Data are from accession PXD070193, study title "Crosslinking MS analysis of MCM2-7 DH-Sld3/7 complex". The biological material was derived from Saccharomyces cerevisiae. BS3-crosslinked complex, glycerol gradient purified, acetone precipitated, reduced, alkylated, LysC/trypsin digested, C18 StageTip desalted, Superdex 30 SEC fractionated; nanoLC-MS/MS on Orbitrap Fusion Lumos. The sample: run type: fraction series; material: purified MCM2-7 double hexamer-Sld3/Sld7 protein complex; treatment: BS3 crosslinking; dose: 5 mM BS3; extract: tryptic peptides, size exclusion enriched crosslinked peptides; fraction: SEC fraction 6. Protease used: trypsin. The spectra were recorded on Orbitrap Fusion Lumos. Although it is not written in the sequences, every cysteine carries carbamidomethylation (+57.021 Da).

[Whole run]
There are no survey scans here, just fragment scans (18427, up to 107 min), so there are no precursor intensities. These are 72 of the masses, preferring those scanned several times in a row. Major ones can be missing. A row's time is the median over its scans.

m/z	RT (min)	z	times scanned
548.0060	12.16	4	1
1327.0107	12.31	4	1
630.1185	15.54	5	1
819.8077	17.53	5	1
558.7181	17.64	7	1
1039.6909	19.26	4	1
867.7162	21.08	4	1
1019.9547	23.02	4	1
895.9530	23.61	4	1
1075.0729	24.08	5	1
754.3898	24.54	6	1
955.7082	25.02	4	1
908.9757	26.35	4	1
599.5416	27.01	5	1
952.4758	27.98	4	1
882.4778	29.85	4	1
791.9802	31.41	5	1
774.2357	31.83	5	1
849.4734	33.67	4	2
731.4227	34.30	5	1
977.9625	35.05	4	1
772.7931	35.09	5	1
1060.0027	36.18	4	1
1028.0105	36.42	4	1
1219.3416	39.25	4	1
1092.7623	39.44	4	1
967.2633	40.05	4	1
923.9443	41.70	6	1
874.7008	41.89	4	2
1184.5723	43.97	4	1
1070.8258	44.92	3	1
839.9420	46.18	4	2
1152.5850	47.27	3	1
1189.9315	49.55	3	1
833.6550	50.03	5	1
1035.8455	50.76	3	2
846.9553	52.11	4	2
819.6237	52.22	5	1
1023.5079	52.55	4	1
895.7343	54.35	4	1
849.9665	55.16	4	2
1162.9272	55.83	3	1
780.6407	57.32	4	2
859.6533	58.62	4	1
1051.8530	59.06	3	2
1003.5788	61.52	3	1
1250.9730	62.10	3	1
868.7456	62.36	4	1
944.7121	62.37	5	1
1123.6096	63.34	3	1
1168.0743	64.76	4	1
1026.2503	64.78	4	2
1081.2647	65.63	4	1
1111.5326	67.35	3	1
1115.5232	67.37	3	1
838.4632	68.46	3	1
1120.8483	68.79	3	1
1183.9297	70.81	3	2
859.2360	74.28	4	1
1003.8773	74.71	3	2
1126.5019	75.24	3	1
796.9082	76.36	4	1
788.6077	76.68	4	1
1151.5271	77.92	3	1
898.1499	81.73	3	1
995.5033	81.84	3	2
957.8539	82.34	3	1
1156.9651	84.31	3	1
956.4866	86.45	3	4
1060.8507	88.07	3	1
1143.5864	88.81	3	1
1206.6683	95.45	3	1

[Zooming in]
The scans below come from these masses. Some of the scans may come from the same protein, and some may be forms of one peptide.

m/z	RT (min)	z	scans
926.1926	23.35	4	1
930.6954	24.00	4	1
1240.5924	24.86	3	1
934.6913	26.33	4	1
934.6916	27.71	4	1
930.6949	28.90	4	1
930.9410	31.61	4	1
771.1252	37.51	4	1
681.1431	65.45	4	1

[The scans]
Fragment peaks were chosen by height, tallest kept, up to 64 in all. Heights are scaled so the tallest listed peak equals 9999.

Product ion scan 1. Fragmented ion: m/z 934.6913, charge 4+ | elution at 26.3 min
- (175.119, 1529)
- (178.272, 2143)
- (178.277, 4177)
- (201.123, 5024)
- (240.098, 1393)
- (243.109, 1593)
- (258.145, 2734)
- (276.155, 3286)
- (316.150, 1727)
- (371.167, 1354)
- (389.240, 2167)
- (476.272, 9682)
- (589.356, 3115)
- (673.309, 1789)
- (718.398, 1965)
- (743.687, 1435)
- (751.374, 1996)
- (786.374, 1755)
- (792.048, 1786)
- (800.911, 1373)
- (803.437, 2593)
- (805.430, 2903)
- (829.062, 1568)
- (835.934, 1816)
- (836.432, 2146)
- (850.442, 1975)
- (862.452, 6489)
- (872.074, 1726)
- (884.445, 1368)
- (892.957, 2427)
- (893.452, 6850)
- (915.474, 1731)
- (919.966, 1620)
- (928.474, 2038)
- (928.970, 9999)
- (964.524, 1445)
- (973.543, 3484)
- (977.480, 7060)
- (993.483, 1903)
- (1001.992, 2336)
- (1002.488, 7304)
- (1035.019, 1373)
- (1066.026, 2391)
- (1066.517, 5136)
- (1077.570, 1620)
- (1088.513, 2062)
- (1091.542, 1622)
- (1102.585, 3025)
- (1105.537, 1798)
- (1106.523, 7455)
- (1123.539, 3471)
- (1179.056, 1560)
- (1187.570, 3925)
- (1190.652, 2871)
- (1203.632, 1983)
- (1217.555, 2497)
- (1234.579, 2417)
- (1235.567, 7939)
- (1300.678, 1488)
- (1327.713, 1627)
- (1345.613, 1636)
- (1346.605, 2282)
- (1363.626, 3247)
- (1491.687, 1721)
Peak annotations: a2 (201.123), int QN (243.109), y2-H2O (258.145), y2 (276.155), b3 (316.150), int QNQ (371.167), y3 (389.240), y4 (476.272), y5 (589.356), y12-H2O^2+ (673.309), y6 (718.398), b7 (751.374), y7 (805.430), b16^2+ (835.934), b16^2+ 13C (836.432), b8 (850.442), y8 (862.452), b17-NH3^2+ (884.445), b17^2+ (892.957), b18-NH3^2+ (919.966), b18^2+ (928.474), y9 (977.480), b19-NH3^2+ (993.483), b19^2+ (1001.992), b20^2+ (1066.026), b10 (1077.570), y10-H2O (1088.513), y10 (1106.523), b11 (1190.652), y11-H2O (1217.555), y11 (1235.567), b12 (1327.713), y12-H2O (1345.613), y12-NH3 (1346.605), y12 (1363.626), y13 (1491.687)
Call: DISIANHVINIHTGNANAM(+15.99)QNQQEEN(+0.98)GSEISIEK (firm, 98%)

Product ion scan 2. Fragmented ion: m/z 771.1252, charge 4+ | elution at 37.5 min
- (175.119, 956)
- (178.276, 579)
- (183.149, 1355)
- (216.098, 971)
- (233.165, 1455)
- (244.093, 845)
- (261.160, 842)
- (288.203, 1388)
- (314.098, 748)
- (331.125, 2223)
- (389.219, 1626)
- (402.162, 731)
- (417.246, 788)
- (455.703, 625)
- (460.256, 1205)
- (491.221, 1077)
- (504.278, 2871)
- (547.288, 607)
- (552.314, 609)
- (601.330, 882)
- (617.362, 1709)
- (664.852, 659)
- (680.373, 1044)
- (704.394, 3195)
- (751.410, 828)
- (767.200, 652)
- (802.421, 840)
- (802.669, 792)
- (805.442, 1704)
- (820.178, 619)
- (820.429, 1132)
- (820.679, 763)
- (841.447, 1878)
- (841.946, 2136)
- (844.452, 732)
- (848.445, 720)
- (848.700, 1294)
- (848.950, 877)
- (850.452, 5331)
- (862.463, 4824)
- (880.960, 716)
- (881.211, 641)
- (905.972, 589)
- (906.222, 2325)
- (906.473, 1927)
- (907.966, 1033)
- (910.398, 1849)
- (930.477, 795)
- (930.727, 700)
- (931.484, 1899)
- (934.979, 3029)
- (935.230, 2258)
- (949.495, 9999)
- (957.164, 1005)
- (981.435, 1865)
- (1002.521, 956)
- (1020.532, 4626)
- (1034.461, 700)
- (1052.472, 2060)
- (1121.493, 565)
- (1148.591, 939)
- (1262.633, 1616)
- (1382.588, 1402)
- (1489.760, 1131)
Peak annotations: y1 (175.119), int SQ (216.098), a2 (233.165), int QD (244.093), b2 (261.160), y2 (288.203), int SQD (331.125), b3 (389.219), int ASQD (402.162), y3 (417.246), b4 (460.256), y4 (504.278), b5 (547.288), int PIGGLN (552.314), y5 (617.362), y6 (704.394), y7 (805.442), y17-H2O^2+ (841.447), y17-NH3^2+ (841.946), y8-H2O (844.452), y17^2+ (850.452), y8 (862.463), y18^2+ (907.966), b8 (910.398), y9-H2O (931.484), y9 (949.495), b9 (981.435), y10-H2O (1002.521), y10 (1020.532), b10-H2O (1034.461), b10 (1052.472), b11-H2O (1121.493), y11 (1148.591), y12 (1262.633), b13 (1382.588), y15 (1489.760)
Call: LFQASTM(+15.99)DAASQDPIGGLNQASGTSLSEIR (firm, 99%)

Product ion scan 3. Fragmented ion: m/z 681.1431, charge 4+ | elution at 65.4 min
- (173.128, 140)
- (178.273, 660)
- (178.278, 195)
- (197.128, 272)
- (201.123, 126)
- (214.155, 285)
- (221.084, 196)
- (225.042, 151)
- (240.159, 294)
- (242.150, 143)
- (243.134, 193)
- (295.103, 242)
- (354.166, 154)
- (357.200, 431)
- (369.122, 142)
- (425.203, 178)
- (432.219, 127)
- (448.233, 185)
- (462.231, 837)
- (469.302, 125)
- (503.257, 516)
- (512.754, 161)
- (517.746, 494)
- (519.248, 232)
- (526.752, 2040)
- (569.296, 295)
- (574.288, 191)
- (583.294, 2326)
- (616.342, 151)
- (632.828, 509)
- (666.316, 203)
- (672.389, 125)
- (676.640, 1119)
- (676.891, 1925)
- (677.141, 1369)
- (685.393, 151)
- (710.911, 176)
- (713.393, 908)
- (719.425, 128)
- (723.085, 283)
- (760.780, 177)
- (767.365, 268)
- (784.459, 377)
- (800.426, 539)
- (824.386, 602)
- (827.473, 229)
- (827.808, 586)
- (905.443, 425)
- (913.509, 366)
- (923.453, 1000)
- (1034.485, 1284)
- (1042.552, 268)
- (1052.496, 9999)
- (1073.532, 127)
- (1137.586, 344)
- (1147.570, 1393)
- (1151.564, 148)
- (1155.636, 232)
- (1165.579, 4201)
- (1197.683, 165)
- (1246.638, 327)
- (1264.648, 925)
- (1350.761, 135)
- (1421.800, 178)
Peak annotations: a2 (214.155), b2 (242.150), b3-NH3 (354.166), y6^2+ (357.200), b4-NH3 (425.203), y3 (432.219), y4 (503.257), y5 (616.342), parent-H2O^4+ (676.640), parent-NH3^4+ (676.891), parent-NH3^4+ 13C (677.141), y18^3+ (685.393), b13-H2O^2+ (710.911), y6 (713.393), y19^3+ (723.085), y20^3+ (760.780), y21^3+ (784.459), y7 (800.426), y22^3+ (827.473), y22^3+ 13C (827.808), y8 (913.509), y9 (1042.552), y10 (1155.636), b12-NH3 (1350.761), b13-NH3 (1421.800)
Call: QLEAIIRITESLAKLELSPIAQER (firm, 99%)

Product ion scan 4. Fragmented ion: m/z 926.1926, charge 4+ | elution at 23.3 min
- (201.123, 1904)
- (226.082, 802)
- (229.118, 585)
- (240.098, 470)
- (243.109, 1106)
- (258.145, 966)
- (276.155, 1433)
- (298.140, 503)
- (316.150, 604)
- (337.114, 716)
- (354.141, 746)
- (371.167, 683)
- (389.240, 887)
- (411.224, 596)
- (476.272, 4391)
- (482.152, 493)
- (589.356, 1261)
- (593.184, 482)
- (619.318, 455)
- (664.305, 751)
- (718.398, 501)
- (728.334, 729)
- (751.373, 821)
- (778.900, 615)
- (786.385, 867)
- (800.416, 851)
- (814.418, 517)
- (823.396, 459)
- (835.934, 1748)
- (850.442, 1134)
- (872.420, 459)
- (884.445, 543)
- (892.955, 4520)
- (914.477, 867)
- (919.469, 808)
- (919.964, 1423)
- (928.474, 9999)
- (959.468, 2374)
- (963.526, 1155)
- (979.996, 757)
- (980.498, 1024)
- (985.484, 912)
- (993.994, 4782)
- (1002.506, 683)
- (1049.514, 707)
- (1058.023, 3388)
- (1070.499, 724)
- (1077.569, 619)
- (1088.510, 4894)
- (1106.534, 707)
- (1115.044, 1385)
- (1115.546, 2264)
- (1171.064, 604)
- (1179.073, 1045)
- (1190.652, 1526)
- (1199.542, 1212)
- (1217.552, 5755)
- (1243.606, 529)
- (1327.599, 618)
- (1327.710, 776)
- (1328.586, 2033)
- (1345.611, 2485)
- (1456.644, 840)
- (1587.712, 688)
Compared with scan 1, the neutral mass is about 33.99 Da lighter. Shared peaks include scan 1's b16^2+, b17^2+, b18^2+, y2, y3, y4, y5 and y6.
Peak annotations: a2 (201.123), b2 (229.118), int QN (243.109), y2-H2O (258.145), y2 (276.155), b3-H2O (298.140), b3 (316.150), int QNQ (371.167), y3 (389.240), b4-H2O (411.224), y4 (476.272), y5 (589.356), b18^3+ (619.318), y12-H2O^2+ (664.305), y6 (718.398), y13-H2O^2+ (728.334), b7 (751.373), b22^3+ (786.385), b15^2+ (800.416), b16^2+ (835.934), b8 (850.442), b17-NH3^2+ (884.445), b17^2+ (892.955), b18-H2O^2+ (919.469), b18-NH3^2+ (919.964), b18^2+ (928.474), y9 (959.468), b9 (963.526), b19-NH3^2+ (985.484), b19^2+ (993.994), b20-NH3^2+ (1049.514), b20^2+ (1058.023), y10-H2O (1070.499), b10 (1077.569), y10 (1088.510), b21-NH3^2+ (1106.534), b21^2+ (1115.044), b21^2+ 13C (1115.546), b22^2+ (1179.073), b11 (1190.652), y11-H2O (1199.542), y11 (1217.552), y12-H2O (1327.599), b12 (1327.710), y12-NH3 (1328.586), y12 (1345.611), y13-NH3 (1456.644), y14 (1587.712)
Call: DISIANHVINIHTGNANAMQNQQEEN(-17.03)GSEISIEK (fair, 70%)

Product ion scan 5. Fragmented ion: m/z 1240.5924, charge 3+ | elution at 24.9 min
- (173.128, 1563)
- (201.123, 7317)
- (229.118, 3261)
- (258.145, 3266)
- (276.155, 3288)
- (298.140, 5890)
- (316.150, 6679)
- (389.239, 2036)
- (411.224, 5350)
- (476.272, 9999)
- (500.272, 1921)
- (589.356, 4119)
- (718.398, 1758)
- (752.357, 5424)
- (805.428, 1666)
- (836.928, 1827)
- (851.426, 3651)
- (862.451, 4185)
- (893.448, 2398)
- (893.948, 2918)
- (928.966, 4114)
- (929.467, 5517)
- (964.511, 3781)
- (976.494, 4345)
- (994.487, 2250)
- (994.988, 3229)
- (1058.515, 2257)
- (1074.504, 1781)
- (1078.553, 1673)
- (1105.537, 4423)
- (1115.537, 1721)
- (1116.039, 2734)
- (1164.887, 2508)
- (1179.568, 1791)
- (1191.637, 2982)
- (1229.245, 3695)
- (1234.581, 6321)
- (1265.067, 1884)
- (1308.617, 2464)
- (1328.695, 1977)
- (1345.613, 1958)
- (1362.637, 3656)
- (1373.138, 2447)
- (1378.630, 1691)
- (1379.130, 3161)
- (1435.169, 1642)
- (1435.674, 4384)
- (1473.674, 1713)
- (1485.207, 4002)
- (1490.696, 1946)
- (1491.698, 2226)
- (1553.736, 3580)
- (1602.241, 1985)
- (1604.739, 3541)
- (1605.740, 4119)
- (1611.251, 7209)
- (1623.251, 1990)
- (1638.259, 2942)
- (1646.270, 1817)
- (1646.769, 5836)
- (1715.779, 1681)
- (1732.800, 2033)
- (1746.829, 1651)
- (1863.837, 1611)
Compared with scan 1, this peptide measures about 15.98 Da lighter. Recurring here: that scan's b3, y2, y3, y4, y5, y6, y7 and y8.
Peak annotations: a2 (201.123), b2 (229.118), y2-H2O (258.145), y2 (276.155), b3-H2O (298.140), b3 (316.150), y3 (389.239), b4-H2O (411.224), y4 (476.272), b5 (500.272), y5 (589.356), y6 (718.398), b7 (752.357), y7 (805.428), b8 (851.426), y8 (862.451), b17^2+ (893.448), b17^2+ 13C (893.948), b18^2+ (928.966), b18^2+ 13C (929.467), b9 (964.511), y9 (976.494), b19^2+ (994.487), b19^2+ 13C (994.988), b20^2+ (1058.515), b10 (1078.553), y10 (1105.537), b21^2+ (1115.537), b21^2+ 13C (1116.039), b22^2+ (1179.568), b11 (1191.637), y11 (1234.581), y23^2+ (1265.067), b12 (1328.695), y12-NH3 (1345.613), y12 (1362.637), y25^2+ (1378.630), y25^2+ 13C (1379.130), y26^2+ (1435.169), y26^2+ 13C (1435.674), y13-NH3 (1473.674), y13 (1490.696), y13 13C (1491.698), y29-NH3^2+ (1602.241), y14 (1604.739), y14 13C (1605.740), y30^2+ (1646.270), y30^2+ 13C (1646.769), y15-NH3 (1715.779), y15 (1732.800), y16 (1863.837)
Call: DISIAN(+0.98)HVINIHTGNANAMQNQQEENGSEISIEK (good, 95%)

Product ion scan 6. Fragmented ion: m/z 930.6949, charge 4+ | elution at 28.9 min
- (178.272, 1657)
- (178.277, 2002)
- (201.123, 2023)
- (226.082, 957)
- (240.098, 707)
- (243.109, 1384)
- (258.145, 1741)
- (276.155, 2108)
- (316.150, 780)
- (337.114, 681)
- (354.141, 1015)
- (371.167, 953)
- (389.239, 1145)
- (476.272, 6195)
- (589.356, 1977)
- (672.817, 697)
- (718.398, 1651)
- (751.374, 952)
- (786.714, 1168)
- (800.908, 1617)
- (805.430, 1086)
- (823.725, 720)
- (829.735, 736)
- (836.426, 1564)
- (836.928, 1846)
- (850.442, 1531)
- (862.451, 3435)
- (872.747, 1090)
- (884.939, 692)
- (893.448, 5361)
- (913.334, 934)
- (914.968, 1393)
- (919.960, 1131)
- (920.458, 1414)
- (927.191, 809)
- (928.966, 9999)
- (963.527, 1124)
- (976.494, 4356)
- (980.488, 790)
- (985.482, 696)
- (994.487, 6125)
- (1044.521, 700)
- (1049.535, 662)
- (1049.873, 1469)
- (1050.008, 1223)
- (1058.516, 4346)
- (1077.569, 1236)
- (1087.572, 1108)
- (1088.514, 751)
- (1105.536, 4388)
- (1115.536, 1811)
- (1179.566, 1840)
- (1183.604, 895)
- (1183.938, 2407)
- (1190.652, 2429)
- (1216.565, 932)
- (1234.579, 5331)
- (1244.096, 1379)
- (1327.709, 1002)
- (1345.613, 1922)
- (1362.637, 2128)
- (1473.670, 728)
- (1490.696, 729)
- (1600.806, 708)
Same neutral mass as scan 5, in a different charge state, but 4 min later. A modification may sit on another residue here, which would move the fragments between the two sites. The peaks in common include that scan's y6, y7, y8, y9, y10, y11, y12 and y13.
Peak annotations: a2 (201.123), int QN (243.109), y2-H2O (258.145), y2 (276.155), b3 (316.150), int QNQ (371.167), y3 (389.239), y4 (476.272), y5 (589.356), y12-H2O^2+ (672.817), y6 (718.398), b7 (751.374), b22^3+ (786.714), b15^2+ (800.908), y7 (805.430), b16^2+ (836.426), b16^2+ 13C (836.928), b8 (850.442), y8 (862.451), b17-NH3^2+ (884.939), b17^2+ (893.448), b18-H2O^2+ (919.960), b18-NH3^2+ (920.458), b18^2+ (928.966), b9 (963.527), y9 (976.494), b19-H2O^2+ (985.482), b19^2+ (994.487), b20-NH3^2+ (1050.008), b20^2+ (1058.516), b10 (1077.569), y10-NH3 (1088.514), y10 (1105.536), b21^2+ (1115.536), b22^2+ (1179.566), b11 (1190.652), y11-H2O (1216.565), y11 (1234.579), b12 (1327.709), y12-NH3 (1345.613), y12 (1362.637), y13-NH3 (1473.670), y13 (1490.696), b15 (1600.806)
Call: DISIANHVINIHTGN(+0.98)ANAMQNQQEENGSEISIEK (good, 90%)

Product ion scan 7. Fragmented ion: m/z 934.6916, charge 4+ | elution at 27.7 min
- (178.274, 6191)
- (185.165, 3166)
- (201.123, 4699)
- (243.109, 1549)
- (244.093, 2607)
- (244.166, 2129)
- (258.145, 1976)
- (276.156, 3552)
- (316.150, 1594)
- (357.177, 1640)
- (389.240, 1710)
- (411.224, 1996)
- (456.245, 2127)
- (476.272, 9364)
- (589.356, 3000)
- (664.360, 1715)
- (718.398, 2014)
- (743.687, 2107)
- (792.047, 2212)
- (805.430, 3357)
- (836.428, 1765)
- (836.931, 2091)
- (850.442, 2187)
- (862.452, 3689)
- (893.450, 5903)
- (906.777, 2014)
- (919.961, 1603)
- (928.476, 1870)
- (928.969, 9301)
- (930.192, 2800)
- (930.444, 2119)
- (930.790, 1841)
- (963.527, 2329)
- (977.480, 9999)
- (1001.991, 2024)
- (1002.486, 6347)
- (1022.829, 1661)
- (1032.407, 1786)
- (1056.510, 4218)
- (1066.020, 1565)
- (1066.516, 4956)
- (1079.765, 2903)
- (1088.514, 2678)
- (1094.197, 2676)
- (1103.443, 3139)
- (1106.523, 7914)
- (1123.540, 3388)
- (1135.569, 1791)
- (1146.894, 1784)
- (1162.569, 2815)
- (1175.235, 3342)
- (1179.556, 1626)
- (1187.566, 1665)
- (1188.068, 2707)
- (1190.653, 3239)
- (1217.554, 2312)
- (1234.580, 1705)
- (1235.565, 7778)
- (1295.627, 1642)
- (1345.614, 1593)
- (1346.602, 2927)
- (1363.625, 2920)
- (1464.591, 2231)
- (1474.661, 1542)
Same precursor as scan 1. The peaks in common include that scan's y5, y6, y7, y8, y9, y10, y11 and y12.
Peak annotations: a2 (201.123), int QN (243.109), y2-H2O (258.145), y2 (276.156), b3 (316.150), y3 (389.240), b4-H2O (411.224), y4 (476.272), y5 (589.356), b12^2+ (664.360), y6 (718.398), y7 (805.430), b8 (850.442), y8 (862.452), b18-NH3^2+ (919.961), b18^2+ (928.476), parent-H2O^4+ (930.192), parent-NH3^4+ (930.444), b9 (963.527), y9 (977.480), b19^2+ (1001.991), b20^2+ (1066.020), y10-H2O (1088.514), y10 (1106.523), b11 (1190.653), y11-H2O (1217.554), y11 (1235.565), y12-H2O (1345.614), y12-NH3 (1346.602), y12 (1363.625), y13-NH3 (1474.661)
Call: DISIANHVINIHTGNANAM(+15.99)QNQQEEN(+0.98)GSEISIEK (good, 95%)

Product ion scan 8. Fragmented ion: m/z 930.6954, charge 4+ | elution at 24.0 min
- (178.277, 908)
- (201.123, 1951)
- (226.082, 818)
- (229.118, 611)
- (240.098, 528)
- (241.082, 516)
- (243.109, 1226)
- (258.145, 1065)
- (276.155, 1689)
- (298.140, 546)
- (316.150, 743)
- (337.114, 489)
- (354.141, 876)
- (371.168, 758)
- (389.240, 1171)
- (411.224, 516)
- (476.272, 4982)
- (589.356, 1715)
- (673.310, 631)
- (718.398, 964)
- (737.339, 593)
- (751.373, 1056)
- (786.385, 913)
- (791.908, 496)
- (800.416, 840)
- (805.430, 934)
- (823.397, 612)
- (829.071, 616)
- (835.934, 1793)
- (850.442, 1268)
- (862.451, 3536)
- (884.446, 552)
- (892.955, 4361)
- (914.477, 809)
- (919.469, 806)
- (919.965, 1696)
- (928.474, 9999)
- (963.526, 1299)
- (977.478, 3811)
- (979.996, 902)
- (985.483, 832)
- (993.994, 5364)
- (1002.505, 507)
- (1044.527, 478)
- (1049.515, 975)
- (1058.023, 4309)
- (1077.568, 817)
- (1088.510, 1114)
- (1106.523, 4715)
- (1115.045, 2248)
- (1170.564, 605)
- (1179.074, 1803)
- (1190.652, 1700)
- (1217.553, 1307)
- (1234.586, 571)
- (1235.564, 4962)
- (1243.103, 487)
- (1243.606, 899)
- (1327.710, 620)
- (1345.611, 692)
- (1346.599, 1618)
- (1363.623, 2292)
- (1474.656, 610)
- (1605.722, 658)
The same precursor as scan 6, but 5 min earlier. A modification may sit on another residue here, which would move the fragments between the two sites. The peaks in common include scan 6's b12, y2, y3, y4, y5, y6, y7 and y8.
Peak annotations: a2 (201.123), b2 (229.118), int QN (243.109), y2-H2O (258.145), y2 (276.155), b3-H2O (298.140), b3 (316.150), int QNQ (371.168), y3 (389.240), b4-H2O (411.224), y4 (476.272), y5 (589.356), y12-H2O^2+ (673.310), y6 (718.398), y13-H2O^2+ (737.339), b7 (751.373), b22^3+ (786.385), b15-NH3^2+ (791.908), b15^2+ (800.416), y7 (805.430), b23^3+ (829.071), b16^2+ (835.934), b8 (850.442), y8 (862.451), b17-NH3^2+ (884.446), b17^2+ (892.955), b18-H2O^2+ (919.469), b18-NH3^2+ (919.965), b18^2+ (928.474), b9 (963.526), y9 (977.478), b19-NH3^2+ (985.483), b19^2+ (993.994), b20-NH3^2+ (1049.515), b20^2+ (1058.023), b10 (1077.568), y10-H2O (1088.510), y10 (1106.523), b21^2+ (1115.045), b22-NH3^2+ (1170.564), b22^2+ (1179.074), b11 (1190.652), y11-H2O (1217.553), b23-NH3^2+ (1234.586), y11 (1235.564), b23^2+ (1243.103), b23^2+ 13C (1243.606), b12 (1327.710), y12-H2O (1345.611), y12-NH3 (1346.599), y12 (1363.623), y13-NH3 (1474.656), y14 (1605.722)
Call: DISIANHVINIHTGNANAMQNQQEEN(+0.98)GSEISIEK (firm, 99%)

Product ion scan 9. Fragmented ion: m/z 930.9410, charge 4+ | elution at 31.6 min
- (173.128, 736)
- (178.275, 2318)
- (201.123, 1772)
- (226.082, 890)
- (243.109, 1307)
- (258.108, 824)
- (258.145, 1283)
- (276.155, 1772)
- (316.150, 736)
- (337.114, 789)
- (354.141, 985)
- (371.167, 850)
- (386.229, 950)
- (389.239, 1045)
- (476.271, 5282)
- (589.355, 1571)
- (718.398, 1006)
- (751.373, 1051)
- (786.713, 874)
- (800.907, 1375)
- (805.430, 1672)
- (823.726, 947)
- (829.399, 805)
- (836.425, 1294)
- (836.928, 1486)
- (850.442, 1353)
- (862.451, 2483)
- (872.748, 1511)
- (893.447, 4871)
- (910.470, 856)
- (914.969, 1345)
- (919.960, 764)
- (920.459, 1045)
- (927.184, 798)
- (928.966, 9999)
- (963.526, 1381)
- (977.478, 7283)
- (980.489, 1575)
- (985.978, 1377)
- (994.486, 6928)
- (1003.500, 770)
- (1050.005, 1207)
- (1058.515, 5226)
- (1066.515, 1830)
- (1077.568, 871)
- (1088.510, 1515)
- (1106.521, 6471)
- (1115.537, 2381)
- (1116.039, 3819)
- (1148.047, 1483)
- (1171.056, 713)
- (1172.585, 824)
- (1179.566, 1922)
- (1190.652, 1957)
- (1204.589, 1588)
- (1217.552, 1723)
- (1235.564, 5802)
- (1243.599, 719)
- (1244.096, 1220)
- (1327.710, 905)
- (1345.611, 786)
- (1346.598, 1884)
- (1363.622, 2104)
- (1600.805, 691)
Compared with scan 5, this peptide measures about 0.98 Da heavier. Shared peaks include scan 5's b22^2+, y2, y3, y4, y5, y6, y7 and y8. Moved by the same mass: scan 5's y9 to 977.478, y10 to 1106.521, y11 to 1235.564, y12 to 1363.622.
Peak annotations: a2 (201.123), int QN (243.109), int QE (258.108), y2-H2O (258.145), y2 (276.155), b3 (316.150), int QNQ (371.167), y3 (389.239), y4 (476.271), y5 (589.355), y6 (718.398), b7 (751.373), b22^3+ (786.713), b15^2+ (800.907), y7 (805.430), b23^3+ (829.399), b16^2+ (836.425), b16^2+ 13C (836.928), b8 (850.442), y8 (862.451), b17^2+ (893.447), b18-H2O^2+ (919.960), b18-NH3^2+ (920.459), b18^2+ (928.966), b9 (963.526), y9 (977.478), b19-NH3^2+ (985.978), b19^2+ (994.486), b20-NH3^2+ (1050.005), b20^2+ (1058.515), b10 (1077.568), y10-H2O (1088.510), y10 (1106.521), b21^2+ (1115.537), b21^2+ 13C (1116.039), b22-NH3^2+ (1171.056), b22^2+ (1179.566), b11 (1190.652), y11-H2O (1217.552), y11 (1235.564), b23^2+ (1243.599), b23^2+ 13C (1244.096), b12 (1327.710), y12-H2O (1345.611), y12-NH3 (1346.598), y12 (1363.622), b15 (1600.805)
Call: DISIANHVINIHTGN(+0.98)ANAMQNQQEEN(+0.98)GSEISIEK (good, 90%)

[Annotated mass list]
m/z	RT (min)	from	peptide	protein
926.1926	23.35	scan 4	DISIANHVINIHTGNANAMQNQQEEN(-17.03)GSEISIEK (uncertain)	MCM5, if the peptide is right
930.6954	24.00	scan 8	DISIANHVINIHTGNANAMQNQQEEN(+0.98)GSEISIEK	MCM5
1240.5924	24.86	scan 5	DISIAN(+0.98)HVINIHTGNANAMQNQQEENGSEISIEK	MCM5
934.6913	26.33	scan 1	DISIANHVINIHTGNANAM(+15.99)QNQQEEN(+0.98)GSEISIEK	MCM5
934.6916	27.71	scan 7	DISIANHVINIHTGNANAM(+15.99)QNQQEEN(+0.98)GSEISIEK	MCM5
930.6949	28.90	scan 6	DISIANHVINIHTGN(+0.98)ANAMQNQQEENGSEISIEK	MCM5
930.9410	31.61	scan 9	DISIANHVINIHTGN(+0.98)ANAMQNQQEEN(+0.98)GSEISIEK	MCM5
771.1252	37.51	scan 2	LFQASTM(+15.99)DAASQDPIGGLNQASGTSLSEIR	MCM5
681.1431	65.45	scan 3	QLEAIIRITESLAKLELSPIAQER	MCM5

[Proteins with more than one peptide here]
- Scans 1, 2, 3, 5, 6, 7, 8 and 9: 3 peptides of Minichromosome maintenance protein 5 (MCM5, P29496). These scans cover residues 565-598, 652-675 and 683-712 of its 775 residues. Scan 4 may belong here too.